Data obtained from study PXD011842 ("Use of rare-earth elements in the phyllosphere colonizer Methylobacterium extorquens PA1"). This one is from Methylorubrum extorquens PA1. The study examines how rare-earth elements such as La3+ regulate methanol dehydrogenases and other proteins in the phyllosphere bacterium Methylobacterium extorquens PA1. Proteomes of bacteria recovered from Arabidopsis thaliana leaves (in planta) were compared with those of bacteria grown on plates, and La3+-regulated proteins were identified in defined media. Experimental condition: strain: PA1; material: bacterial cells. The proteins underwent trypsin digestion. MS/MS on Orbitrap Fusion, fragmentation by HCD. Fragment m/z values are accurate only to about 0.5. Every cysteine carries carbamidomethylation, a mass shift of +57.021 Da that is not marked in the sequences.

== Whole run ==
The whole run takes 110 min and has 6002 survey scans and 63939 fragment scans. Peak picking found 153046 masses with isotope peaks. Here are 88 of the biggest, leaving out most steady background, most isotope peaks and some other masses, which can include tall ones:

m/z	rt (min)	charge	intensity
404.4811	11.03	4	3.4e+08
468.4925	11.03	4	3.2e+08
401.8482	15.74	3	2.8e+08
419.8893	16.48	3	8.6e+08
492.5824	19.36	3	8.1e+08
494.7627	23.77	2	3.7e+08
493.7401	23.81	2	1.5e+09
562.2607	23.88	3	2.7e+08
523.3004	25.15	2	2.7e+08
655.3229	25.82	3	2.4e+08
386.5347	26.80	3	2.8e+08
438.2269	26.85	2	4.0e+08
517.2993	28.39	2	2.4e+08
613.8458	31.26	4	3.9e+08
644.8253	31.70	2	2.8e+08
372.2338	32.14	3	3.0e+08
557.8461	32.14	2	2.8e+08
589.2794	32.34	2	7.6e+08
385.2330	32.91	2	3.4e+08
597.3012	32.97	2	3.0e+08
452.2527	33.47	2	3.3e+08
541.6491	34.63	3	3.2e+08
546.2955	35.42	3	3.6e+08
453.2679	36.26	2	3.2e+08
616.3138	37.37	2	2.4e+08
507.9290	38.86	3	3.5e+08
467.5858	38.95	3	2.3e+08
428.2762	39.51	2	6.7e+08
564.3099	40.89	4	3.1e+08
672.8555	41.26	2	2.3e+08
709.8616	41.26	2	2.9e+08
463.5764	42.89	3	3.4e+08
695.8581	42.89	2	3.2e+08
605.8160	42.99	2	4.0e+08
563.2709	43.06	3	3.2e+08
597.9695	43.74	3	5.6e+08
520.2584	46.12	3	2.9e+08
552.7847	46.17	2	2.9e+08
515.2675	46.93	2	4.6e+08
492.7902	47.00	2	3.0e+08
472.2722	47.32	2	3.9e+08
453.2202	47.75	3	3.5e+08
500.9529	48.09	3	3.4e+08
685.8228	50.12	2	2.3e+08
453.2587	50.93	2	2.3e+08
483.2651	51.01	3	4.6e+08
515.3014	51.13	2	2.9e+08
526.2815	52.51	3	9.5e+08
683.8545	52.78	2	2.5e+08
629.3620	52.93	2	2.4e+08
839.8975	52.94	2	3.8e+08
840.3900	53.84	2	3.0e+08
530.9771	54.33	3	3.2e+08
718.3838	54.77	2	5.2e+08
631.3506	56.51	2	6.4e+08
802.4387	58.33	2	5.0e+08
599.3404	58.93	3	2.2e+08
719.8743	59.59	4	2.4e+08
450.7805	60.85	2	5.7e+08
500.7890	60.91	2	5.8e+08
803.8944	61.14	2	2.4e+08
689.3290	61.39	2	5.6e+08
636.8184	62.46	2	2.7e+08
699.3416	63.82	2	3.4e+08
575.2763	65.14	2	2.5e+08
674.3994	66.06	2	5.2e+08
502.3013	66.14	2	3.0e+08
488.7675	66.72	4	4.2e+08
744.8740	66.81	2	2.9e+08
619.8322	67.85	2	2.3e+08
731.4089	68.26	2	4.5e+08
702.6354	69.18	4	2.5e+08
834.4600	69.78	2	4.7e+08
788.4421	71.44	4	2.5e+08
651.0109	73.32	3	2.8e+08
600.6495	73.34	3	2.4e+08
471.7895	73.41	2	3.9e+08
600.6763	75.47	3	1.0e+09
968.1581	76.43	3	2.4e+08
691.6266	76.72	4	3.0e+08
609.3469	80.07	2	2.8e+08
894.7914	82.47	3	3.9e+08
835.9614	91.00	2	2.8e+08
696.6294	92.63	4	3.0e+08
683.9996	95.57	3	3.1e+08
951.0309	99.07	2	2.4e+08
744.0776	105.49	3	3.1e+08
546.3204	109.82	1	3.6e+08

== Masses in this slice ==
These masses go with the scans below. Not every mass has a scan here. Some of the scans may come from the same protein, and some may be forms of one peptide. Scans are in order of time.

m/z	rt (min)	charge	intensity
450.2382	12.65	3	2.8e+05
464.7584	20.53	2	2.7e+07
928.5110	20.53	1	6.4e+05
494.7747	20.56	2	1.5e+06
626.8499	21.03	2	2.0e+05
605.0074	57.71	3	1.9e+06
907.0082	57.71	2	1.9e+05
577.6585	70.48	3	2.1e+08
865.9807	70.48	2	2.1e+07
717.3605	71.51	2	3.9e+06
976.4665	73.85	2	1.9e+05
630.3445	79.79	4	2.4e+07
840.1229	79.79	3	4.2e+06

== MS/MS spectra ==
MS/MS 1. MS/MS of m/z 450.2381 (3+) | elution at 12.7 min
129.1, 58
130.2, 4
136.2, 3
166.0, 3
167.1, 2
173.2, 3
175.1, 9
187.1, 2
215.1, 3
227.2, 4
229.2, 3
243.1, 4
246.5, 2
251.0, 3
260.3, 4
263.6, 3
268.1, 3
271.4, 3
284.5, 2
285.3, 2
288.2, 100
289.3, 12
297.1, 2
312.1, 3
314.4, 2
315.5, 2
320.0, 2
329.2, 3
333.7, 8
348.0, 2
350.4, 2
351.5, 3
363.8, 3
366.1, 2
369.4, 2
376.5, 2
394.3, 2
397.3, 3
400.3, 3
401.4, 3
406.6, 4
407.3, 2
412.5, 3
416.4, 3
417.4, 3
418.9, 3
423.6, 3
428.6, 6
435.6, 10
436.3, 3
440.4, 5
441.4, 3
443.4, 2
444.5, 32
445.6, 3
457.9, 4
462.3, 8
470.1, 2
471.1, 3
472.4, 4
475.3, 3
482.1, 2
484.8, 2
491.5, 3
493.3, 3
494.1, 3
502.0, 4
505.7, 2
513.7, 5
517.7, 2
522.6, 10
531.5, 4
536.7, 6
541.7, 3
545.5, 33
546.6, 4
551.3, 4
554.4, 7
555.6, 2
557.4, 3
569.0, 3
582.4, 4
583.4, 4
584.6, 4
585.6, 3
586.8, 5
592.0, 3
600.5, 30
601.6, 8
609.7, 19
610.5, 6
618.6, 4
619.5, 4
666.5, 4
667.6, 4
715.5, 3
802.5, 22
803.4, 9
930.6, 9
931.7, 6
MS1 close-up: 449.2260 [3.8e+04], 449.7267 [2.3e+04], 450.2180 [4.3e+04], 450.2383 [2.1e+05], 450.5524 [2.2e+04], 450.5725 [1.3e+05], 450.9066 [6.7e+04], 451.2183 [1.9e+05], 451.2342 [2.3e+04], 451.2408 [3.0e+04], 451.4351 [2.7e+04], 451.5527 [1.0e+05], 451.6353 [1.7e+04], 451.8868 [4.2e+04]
Marked peaks:
175.1 y(1)
288.2 y(2)
545.5 y(9) 2+
609.7 y(10) 2+
260.3 b(2)
462.3 b(4)
600.5 y(10)-H2O 2+
435.6 y(7)-H2O 2+ or y(7)-NH3 2+
Best candidate: MKSDQRLSDLR
Certainty: 0.65
Not ruled out: none close
From: Large ribosomal subunit protein uL29 (rpmC, A0A1S1P9L8, Methylorubrum extorquens), if the peptide is right

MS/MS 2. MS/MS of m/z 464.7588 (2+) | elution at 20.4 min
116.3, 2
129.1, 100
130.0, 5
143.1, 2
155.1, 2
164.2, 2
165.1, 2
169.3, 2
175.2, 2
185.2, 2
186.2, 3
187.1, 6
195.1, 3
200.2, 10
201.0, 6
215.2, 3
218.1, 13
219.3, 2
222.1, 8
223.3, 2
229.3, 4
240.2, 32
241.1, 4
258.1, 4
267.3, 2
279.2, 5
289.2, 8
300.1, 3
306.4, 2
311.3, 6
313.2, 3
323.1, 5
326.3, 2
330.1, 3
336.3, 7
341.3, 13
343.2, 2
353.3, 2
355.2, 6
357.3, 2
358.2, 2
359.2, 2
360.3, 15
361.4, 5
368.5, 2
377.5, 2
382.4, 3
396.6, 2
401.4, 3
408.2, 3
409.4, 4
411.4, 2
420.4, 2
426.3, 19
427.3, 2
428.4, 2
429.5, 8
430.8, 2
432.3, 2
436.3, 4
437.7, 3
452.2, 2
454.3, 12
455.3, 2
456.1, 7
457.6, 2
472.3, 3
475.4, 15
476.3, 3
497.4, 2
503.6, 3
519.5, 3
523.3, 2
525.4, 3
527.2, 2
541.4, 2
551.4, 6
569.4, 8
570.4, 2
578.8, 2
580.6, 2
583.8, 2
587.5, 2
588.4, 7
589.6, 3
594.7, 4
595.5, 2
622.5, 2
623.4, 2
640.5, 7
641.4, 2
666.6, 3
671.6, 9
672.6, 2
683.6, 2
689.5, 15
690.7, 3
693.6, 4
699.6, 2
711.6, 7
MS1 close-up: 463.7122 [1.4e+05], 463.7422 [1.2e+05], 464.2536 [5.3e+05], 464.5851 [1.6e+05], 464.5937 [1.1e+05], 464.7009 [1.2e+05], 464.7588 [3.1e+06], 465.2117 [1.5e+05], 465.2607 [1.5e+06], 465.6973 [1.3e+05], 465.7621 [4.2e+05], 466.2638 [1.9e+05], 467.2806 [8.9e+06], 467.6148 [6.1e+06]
Marked peaks:
218.1 y(2)
289.2 y(3)
360.3 y(4)
475.4 y(5)
588.4 y(6)
689.5 y(7)
240.2 b(2)
341.3 b(3)
454.3 b(4)
569.4 b(5)
640.5 b(6)
200.2 y(2)-H2O
222.1 b(2)-H2O
436.3 b(4)-H2O
551.4 b(5)-H2O
313.2 a(3)
361.4 y(4) isotope
455.3 b(4) isotope
476.3 y(5) isotope
589.6 y(6) isotope
641.4 b(6) isotope
690.7 y(7) isotope
Best candidate: (-17.03)-QKTLDAAKA
Certainty: 0.99
Not ruled out: none close
From: Large ribosomal subunit protein uL29 (rpmC, A0A1S1P9L8, Methylorubrum extorquens)

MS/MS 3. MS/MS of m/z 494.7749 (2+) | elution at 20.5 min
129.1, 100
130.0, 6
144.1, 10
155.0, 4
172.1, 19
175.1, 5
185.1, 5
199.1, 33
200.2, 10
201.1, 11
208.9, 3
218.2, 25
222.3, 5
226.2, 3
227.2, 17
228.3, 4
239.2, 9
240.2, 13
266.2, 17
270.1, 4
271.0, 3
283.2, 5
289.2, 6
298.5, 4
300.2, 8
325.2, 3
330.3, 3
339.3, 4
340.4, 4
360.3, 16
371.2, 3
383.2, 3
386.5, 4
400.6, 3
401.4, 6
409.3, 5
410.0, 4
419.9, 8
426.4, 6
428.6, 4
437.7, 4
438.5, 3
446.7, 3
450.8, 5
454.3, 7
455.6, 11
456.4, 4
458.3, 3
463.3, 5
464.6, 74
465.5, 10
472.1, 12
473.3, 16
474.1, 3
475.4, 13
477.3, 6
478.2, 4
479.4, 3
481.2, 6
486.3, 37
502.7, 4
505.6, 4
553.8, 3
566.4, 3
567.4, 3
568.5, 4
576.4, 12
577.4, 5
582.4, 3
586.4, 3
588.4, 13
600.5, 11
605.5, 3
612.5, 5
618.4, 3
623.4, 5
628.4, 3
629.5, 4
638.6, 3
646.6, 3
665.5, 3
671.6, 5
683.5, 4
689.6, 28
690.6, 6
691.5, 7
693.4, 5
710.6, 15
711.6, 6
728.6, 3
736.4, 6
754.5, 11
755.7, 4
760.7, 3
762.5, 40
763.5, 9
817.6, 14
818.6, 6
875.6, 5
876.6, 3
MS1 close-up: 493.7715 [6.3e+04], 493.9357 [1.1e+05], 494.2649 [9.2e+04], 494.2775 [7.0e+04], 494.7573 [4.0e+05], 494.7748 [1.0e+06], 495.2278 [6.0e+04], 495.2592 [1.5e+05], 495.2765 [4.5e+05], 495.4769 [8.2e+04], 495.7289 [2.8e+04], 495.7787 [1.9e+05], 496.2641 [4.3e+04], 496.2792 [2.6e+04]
Relative to scan 2, the neutral mass is about 60.03 Da heavier. Recurring here: scan 2's y(2), y(4), y(5), y(6) and y(7). Shifted by that mass: that scan's b(2) to 300.2, b(3) to 401.4, b(5) to 629.5.
Marked peaks:
218.2 y(2)
360.3 y(4)
475.4 y(5)
588.4 y(6)
689.6 y(7)
817.6 y(8)
172.1 b(1)
300.2 b(2)
401.4 b(3)
629.5 b(5)
458.3 y(5)-NH3
283.2 b(2)-NH3
383.2 b(3)-H2O
683.5 b(6)-NH3
754.5 b(7)-NH3
144.1 a(1)
690.6 y(7) isotope
755.7 b(7)-NH3 isotope
818.6 y(8) isotope
Best candidate: (+43.01)-QKTLDAAKA
Certainty: 0.80
Not ruled out: none close
From: Large ribosomal subunit protein uL29 (rpmC, A0A1S1P9L8, Methylorubrum extorquens), if the peptide is right

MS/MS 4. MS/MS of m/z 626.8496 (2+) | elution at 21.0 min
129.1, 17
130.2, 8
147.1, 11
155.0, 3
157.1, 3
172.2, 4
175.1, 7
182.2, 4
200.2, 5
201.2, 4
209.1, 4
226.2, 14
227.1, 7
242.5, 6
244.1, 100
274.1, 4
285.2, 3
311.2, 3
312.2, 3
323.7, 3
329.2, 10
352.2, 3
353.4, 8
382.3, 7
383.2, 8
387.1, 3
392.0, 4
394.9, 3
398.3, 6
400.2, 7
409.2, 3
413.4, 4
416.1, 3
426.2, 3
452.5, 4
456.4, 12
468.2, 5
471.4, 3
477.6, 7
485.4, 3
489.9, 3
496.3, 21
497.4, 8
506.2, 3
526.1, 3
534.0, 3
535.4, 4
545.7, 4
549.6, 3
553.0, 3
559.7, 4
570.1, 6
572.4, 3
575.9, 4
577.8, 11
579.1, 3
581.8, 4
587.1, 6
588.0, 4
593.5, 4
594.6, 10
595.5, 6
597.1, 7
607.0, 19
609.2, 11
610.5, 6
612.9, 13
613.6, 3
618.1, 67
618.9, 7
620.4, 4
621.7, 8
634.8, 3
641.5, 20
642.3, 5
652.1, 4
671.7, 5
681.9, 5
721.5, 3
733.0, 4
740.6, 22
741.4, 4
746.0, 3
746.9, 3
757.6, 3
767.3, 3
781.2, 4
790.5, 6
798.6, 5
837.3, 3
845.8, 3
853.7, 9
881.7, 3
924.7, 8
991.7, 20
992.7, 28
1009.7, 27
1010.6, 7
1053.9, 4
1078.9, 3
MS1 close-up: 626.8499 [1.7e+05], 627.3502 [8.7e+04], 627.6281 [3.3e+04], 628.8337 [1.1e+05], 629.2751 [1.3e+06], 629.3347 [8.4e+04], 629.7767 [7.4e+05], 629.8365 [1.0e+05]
Marked peaks:
175.1 y(1)
1009.7 y(8)
244.1 b(2)
609.2 b(5)
853.7 b(7)
991.7 y(8)-H2O
992.7 y(8)-NH3
226.2 b(2)-H2O
129.1 a(1)
618.1 prec-H2O 2+
1010.6 y(8) isotope
Best candidate: RSDIHFPKPR
Certainty: 0.85
Not ruled out: none close
From: L-threonine aldolase (BK022_10745, A0A1S1P9M7, Methylorubrum extorquens)

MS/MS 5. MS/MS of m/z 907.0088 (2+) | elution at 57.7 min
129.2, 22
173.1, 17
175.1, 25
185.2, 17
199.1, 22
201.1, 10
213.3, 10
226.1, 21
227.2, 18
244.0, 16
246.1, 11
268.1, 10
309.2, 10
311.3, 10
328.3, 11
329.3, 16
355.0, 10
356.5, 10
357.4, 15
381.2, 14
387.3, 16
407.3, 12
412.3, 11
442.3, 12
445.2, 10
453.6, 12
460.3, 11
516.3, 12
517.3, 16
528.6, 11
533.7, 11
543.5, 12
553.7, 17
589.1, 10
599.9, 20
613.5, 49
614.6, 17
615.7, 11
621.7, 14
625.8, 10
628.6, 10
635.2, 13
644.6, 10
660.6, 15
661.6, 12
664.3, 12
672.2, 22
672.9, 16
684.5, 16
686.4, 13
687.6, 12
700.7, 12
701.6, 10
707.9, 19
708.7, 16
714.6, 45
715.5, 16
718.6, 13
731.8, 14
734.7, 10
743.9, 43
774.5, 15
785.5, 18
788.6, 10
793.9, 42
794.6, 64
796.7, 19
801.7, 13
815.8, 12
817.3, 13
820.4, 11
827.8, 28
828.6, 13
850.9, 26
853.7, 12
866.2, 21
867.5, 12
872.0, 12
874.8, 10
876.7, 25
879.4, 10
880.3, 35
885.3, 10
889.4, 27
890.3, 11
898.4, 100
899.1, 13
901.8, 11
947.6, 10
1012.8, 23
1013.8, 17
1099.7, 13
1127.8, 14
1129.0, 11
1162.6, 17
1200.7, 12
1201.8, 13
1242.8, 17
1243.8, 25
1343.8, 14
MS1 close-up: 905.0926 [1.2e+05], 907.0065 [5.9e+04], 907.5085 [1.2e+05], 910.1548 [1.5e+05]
Marked peaks:
175.1 y(1)
387.3 y(3)
516.3 y(4)
613.5 y(5)
714.6 y(6)
827.8 y(7)
1012.8 y(9)
1127.8 y(10)
1242.8 y(11)
1343.8 y(12)
743.9 y(14) 2+
793.9 y(15) 2+
328.3 b(3)
686.4 b(7)
801.7 b(8)
1099.7 b(11)
1200.7 b(12)
543.5 a(6)
898.4 prec-H2O 2+
614.6 y(5) isotope
715.5 y(6) isotope
828.6 y(7) isotope
1013.8 y(9) isotope
Best candidate: LLTAATDDGKLTPEIVR
Certainty: 0.99
Not ruled out: none close
From: L-threonine aldolase (BK022_10745, A0A1S1P9M7, Methylorubrum extorquens)

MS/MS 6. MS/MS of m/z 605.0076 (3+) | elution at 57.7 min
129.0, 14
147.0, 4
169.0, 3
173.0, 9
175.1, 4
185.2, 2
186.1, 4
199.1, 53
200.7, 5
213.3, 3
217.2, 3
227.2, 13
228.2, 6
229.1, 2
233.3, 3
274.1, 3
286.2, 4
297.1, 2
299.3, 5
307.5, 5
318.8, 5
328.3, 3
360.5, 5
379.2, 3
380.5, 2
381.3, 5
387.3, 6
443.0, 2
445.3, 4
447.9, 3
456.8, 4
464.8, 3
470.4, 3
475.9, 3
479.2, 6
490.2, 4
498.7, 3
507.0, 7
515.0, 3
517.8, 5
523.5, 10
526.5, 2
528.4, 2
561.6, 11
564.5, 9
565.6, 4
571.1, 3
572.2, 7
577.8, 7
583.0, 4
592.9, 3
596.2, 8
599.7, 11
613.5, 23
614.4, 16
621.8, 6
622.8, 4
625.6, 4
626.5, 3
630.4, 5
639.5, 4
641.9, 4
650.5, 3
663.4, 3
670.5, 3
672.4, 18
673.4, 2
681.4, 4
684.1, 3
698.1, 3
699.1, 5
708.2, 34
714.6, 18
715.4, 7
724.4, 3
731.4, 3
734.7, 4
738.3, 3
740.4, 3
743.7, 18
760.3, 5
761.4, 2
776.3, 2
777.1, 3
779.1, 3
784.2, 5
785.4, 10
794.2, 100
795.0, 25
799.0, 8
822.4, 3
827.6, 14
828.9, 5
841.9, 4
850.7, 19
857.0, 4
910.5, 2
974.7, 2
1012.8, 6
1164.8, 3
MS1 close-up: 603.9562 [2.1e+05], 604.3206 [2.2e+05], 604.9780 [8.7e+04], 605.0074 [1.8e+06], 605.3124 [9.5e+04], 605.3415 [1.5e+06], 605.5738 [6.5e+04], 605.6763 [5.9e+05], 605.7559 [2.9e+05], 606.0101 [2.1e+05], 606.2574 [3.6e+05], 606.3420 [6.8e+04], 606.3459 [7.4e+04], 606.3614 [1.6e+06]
The same neutral mass as scan 5, at another charge and at about the same time. Shared peaks include scan 5's b(3), y(1), y(3), y(5), y(6), y(7), y(14) 2+ and y(15) 2+.
Marked peaks:
175.1 y(1)
387.3 y(3)
613.5 y(5)
714.6 y(6)
827.6 y(7)
564.5 y(10) 2+
672.4 y(12) 2+
708.2 y(13) 2+
743.7 y(14) 2+
794.2 y(15) 2+
850.7 y(16) 2+
227.2 b(2)
328.3 b(3)
470.4 b(5)
561.6 y(16)-H2O 3+
199.1 a(2)
785.4 y(15)-H2O 2+ or y(15)-NH3 2+
715.4 y(6) isotope
Best candidate: LLTAATDDGKLTPEIVR
Certainty: 0.99
Not ruled out: none close
From: L-threonine aldolase (BK022_10745, A0A1S1P9M7, Methylorubrum extorquens)

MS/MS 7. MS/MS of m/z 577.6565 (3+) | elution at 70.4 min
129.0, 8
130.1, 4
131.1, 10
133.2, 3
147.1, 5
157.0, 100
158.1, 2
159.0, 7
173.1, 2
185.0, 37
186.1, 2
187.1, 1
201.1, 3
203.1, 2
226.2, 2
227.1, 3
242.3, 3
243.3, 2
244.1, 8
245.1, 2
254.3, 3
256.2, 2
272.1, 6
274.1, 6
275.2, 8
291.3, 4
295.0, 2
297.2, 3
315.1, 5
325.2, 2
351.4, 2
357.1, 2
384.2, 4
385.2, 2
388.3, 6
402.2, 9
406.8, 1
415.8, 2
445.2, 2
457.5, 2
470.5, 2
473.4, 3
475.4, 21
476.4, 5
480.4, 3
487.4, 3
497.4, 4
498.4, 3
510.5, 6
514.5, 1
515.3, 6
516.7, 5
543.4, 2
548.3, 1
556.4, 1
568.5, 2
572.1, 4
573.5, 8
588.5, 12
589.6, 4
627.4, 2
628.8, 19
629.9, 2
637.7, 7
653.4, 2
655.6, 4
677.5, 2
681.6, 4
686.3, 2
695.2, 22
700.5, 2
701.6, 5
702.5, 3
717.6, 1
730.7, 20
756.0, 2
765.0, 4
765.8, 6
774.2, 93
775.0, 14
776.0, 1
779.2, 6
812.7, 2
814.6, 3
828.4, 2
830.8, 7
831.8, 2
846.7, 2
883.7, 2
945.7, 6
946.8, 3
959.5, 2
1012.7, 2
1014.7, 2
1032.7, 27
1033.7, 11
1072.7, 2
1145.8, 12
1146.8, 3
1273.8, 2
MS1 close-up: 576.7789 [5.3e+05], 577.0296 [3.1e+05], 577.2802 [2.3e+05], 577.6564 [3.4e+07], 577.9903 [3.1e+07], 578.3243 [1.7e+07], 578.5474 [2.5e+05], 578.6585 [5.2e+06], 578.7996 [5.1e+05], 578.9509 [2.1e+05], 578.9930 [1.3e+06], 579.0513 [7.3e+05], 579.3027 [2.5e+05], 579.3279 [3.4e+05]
Marked peaks:
147.1 y(1)
275.2 y(2)
388.3 y(3)
475.4 y(4)
588.5 y(5)
701.6 y(6)
945.7 y(8)
473.4 y(8) 2+
1032.7 y(9)
1145.8 y(10)
573.5 y(10) 2+
1273.8 y(11)
695.2 y(12) 2+
730.7 y(13) 2+
774.2 y(14) 2+
185.0 b(2)
254.3 b(3)-H2O
157.0 a(2)
476.4 y(4) isotope
589.6 y(5) isotope
702.5 y(6) isotope
946.8 y(8) isotope
1033.7 y(9) isotope
1146.8 y(10) isotope
Best candidate: ALSADQLSDELISLKK
Certainty: 0.99
Not ruled out: none close
From: Large ribosomal subunit protein uL29 (rpmC, A0A1S1P9L8, Methylorubrum extorquens)

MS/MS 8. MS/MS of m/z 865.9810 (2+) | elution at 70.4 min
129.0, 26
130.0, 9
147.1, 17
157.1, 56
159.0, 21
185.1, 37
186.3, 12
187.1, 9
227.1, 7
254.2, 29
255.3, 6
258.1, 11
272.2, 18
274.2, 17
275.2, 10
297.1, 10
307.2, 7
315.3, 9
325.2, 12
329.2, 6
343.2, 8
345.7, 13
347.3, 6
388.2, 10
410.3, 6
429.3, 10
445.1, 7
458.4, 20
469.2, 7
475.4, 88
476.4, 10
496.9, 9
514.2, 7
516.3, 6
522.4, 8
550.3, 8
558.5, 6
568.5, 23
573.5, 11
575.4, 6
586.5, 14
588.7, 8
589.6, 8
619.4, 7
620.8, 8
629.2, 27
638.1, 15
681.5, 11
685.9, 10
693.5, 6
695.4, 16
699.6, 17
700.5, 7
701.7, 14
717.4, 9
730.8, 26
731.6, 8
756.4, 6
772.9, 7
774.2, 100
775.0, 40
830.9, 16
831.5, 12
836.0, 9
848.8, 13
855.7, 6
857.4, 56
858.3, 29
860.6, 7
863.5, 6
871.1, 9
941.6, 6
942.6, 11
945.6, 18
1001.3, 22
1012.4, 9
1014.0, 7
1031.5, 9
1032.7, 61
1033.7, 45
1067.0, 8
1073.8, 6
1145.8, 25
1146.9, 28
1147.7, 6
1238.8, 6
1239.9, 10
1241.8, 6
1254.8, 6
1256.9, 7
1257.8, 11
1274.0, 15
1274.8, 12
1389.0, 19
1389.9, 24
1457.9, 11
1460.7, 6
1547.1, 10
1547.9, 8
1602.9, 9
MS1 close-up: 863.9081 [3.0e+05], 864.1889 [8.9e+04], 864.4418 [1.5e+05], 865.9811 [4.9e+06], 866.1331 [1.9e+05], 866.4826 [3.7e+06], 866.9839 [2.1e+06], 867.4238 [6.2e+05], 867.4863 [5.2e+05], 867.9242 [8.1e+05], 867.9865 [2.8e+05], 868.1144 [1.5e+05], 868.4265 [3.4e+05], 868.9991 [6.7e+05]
The same neutral mass as scan 7, at another charge and at about the same time. Shared peaks include scan 7's y(6), y(8), y(9), y(10), y(10) 2+, y(11), y(13) 2+ and y(14) 2+.
Marked peaks:
147.1 y(1)
388.2 y(3)
475.4 y(4)
588.7 y(5)
701.7 y(6)
945.6 y(8)
1032.7 y(9)
1145.8 y(10)
573.5 y(10) 2+
1274.0 y(11)
1389.0 y(12)
730.8 y(13) 2+
1547.1 y(14)
774.2 y(14) 2+
185.1 b(2)
272.2 b(3)
343.2 b(4)
458.4 b(5)
586.5 b(6)
699.6 b(7)
254.2 b(3)-H2O
325.2 b(4)-H2O
568.5 b(6)-H2O
681.5 b(7)-H2O
1012.4 b(10)-H2O
1238.8 b(12)-H2O
157.1 a(2)
315.3 a(4)
558.5 a(6)
830.9 y(7) or y(15) 2+
857.4 prec-H2O 2+
476.4 y(4) isotope
700.5 b(7) isotope
1033.7 y(9) isotope
1274.8 y(11) isotope
1547.9 y(14) isotope
Best candidate: ALSADQLSDELISLKK
Certainty: 0.99
Not ruled out: none close
From: Large ribosomal subunit protein uL29 (rpmC, A0A1S1P9L8, Methylorubrum extorquens)

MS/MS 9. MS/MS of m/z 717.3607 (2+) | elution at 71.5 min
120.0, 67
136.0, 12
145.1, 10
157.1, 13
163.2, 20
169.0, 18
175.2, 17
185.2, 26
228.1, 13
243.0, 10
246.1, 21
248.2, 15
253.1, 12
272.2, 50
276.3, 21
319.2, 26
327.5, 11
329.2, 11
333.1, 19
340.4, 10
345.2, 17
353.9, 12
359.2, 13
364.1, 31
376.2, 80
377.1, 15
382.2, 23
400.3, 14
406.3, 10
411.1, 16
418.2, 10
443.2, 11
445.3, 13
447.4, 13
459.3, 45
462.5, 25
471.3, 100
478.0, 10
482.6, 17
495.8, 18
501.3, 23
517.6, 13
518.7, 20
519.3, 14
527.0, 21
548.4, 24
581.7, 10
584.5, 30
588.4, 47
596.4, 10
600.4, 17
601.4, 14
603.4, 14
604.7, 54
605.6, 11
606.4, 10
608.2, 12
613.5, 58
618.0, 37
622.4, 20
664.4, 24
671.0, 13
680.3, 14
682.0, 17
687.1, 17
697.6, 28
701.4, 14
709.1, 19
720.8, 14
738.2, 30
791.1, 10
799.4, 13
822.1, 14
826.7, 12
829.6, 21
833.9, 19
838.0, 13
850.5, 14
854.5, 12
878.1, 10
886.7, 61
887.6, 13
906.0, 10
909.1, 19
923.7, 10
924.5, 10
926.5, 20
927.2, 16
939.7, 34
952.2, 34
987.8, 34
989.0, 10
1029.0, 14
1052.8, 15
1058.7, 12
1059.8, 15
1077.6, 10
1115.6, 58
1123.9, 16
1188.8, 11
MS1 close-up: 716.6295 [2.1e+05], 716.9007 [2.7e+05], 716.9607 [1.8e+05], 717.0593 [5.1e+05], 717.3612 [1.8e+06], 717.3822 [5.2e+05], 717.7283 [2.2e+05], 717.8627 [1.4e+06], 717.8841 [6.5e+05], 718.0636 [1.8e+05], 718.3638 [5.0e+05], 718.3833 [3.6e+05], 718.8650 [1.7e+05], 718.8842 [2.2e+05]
Marked peaks:
175.2 y(1)
246.1 y(2)
345.2 y(3)
459.3 y(4)
588.4 y(5)
701.4 y(6)
829.6 y(7)
886.7 y(8)
1058.7 y(10)
1115.6 y(11)
622.4 y(12) 2+
319.2 b(2)
376.2 b(3)
447.4 b(4)
548.4 b(5)
359.2 b(3)-NH3
163.2 a(1)
120.0 imm F
377.1 b(3) isotope
887.6 y(8) isotope
Best candidate: (+43.01)-FQGATGQLENVAR
Certainty: 0.90
Not ruled out: none close
From: Large ribosomal subunit protein uL29 (rpmC, A0A1S1P9L8, Methylorubrum extorquens)

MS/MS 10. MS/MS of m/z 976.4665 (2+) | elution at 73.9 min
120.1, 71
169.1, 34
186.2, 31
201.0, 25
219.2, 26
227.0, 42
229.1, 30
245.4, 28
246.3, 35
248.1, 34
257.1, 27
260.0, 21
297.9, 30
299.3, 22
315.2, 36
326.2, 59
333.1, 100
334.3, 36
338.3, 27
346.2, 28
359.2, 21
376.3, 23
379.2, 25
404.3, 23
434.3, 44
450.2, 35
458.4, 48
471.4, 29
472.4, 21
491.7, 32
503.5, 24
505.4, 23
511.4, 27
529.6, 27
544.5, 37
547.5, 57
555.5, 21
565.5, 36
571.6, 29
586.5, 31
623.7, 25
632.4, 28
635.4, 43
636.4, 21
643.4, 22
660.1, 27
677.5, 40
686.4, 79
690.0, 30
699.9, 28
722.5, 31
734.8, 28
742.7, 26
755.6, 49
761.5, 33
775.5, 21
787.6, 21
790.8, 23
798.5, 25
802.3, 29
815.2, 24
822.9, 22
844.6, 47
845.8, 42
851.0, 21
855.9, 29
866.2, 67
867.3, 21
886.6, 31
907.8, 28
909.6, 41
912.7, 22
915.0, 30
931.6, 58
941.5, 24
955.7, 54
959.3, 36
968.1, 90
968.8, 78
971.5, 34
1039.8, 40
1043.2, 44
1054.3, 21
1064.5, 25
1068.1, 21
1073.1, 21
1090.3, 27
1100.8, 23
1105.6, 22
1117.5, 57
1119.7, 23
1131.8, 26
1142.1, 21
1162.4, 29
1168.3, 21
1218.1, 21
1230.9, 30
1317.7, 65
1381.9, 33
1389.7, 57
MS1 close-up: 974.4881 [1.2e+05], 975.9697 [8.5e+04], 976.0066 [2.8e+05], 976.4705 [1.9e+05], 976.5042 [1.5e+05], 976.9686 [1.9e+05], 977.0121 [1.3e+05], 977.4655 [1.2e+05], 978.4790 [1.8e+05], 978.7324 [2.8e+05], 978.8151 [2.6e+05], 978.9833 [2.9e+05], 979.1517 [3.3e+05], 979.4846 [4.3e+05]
Marked peaks:
434.3 y(3)
547.5 y(4)
844.6 y(7)
931.6 y(8)
1117.5 y(10)
1230.9 y(11)
1317.7 y(12)
219.2 b(2)
404.3 b(4)
635.4 b(6)
722.5 b(7)
376.3 a(4)
315.2 b(3)-H2O or y(2)-H2O
333.1 b(3) or y(2)
636.4 b(6) isotope
Best candidate: FANACASLDASPAELTWK
Certainty: 0.99
Not ruled out: none close
From: L-threonine aldolase (BK022_10745, A0A1S1P9M7, Methylorubrum extorquens)

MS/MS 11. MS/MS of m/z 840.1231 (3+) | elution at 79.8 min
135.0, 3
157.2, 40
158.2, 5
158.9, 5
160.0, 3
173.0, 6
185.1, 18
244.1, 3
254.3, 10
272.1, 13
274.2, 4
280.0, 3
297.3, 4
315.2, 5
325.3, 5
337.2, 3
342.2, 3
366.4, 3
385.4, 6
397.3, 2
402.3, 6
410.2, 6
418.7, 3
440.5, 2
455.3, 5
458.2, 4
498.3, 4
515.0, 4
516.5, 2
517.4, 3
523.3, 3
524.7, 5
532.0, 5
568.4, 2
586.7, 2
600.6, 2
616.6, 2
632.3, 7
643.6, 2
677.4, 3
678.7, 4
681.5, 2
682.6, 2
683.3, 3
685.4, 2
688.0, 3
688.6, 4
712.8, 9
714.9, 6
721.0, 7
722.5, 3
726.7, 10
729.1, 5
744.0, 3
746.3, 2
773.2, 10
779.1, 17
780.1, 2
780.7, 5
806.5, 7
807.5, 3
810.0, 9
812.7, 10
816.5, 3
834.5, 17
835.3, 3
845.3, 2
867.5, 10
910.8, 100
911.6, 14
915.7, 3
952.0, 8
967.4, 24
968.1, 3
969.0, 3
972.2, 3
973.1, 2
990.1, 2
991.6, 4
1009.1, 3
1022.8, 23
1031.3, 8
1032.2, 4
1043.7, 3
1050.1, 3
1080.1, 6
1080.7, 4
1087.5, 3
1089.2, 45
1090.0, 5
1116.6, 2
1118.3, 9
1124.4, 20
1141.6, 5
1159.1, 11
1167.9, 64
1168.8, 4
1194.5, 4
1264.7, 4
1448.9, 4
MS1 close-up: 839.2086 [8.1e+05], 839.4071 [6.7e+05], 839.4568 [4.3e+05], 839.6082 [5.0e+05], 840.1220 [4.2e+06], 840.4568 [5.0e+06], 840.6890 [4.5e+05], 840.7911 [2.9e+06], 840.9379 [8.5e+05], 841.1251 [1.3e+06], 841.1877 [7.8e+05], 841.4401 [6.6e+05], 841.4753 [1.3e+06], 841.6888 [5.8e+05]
Relative to scan 7, the neutral mass is about 787.40 Da heavier. Recurring here: that scan's b(2). Moved by the same mass, divided by the ion's charge: that scan's y(10) 2+ to 967.4 (y(16) 2+ here), y(13) 2+ to 1124.4 (y(19) 2+ here), y(14) 2+ to 1167.9 (y(20) 2+ here).
Marked peaks:
402.3 y(3)
677.4 y(5)
806.5 y(6)
910.8 y(15) 2+
967.4 y(16) 2+
1031.3 y(17) 2+
1124.4 y(19) 2+
1167.9 y(20) 2+
779.1 y(20) 3+
185.1 b(2)
272.1 b(3)
458.2 b(5)
254.3 b(3)-H2O
244.1 a(3)
157.2 a(2) or y(1)-H2O
834.5 prec-H2O 3+
807.5 y(6) isotope
Best candidate: ALSADQLSDELISLKKEQFNLR
Certainty: 0.99
Not ruled out: none close
From: Large ribosomal subunit protein uL29 (rpmC, A0A1S1P9L8, Methylorubrum extorquens)

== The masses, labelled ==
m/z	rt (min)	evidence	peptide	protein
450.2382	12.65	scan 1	MKSDQRLSDLR (uncertain)	rpmC, if the peptide is right
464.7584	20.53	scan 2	(-17.03)-QKTLDAAKA	rpmC
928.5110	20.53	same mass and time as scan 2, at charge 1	(-17.03)-QKTLDAAKA	rpmC
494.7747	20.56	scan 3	(+43.01)-QKTLDAAKA (uncertain)	rpmC, if the peptide is right
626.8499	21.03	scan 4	RSDIHFPKPR	L-threonine aldolase (A0A1S1P9M7)
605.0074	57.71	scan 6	LLTAATDDGKLTPEIVR	L-threonine aldolase (A0A1S1P9M7)
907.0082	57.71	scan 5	LLTAATDDGKLTPEIVR	L-threonine aldolase (A0A1S1P9M7)
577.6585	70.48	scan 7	ALSADQLSDELISLKK	rpmC
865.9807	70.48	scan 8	ALSADQLSDELISLKK	rpmC
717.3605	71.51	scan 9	(+43.01)-FQGATGQLENVAR	rpmC
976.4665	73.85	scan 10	FANACASLDASPAELTWK	L-threonine aldolase (A0A1S1P9M7)
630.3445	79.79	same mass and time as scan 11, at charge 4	ALSADQLSDELISLKKEQFNLR	rpmC
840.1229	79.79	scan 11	ALSADQLSDELISLKKEQFNLR	rpmC

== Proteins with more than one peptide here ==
- Scans 2, 7, 8, 9 and 11: 4 peptides of Large ribosomal subunit protein uL29 (rpmC, A0A1S1P9L8, Methylorubrum extorquens). These scans cover residues 12-46 and 63-71 of its 71 residues. Scans 1 and 3 may belong here too.
- Scans 4, 5, 6 and 10: 3 peptides of L-threonine aldolase (BK022_10745, A0A1S1P9M7, Methylorubrum extorquens). These scans cover residues 105-121, 127-136 and 176-193 of its 359 residues.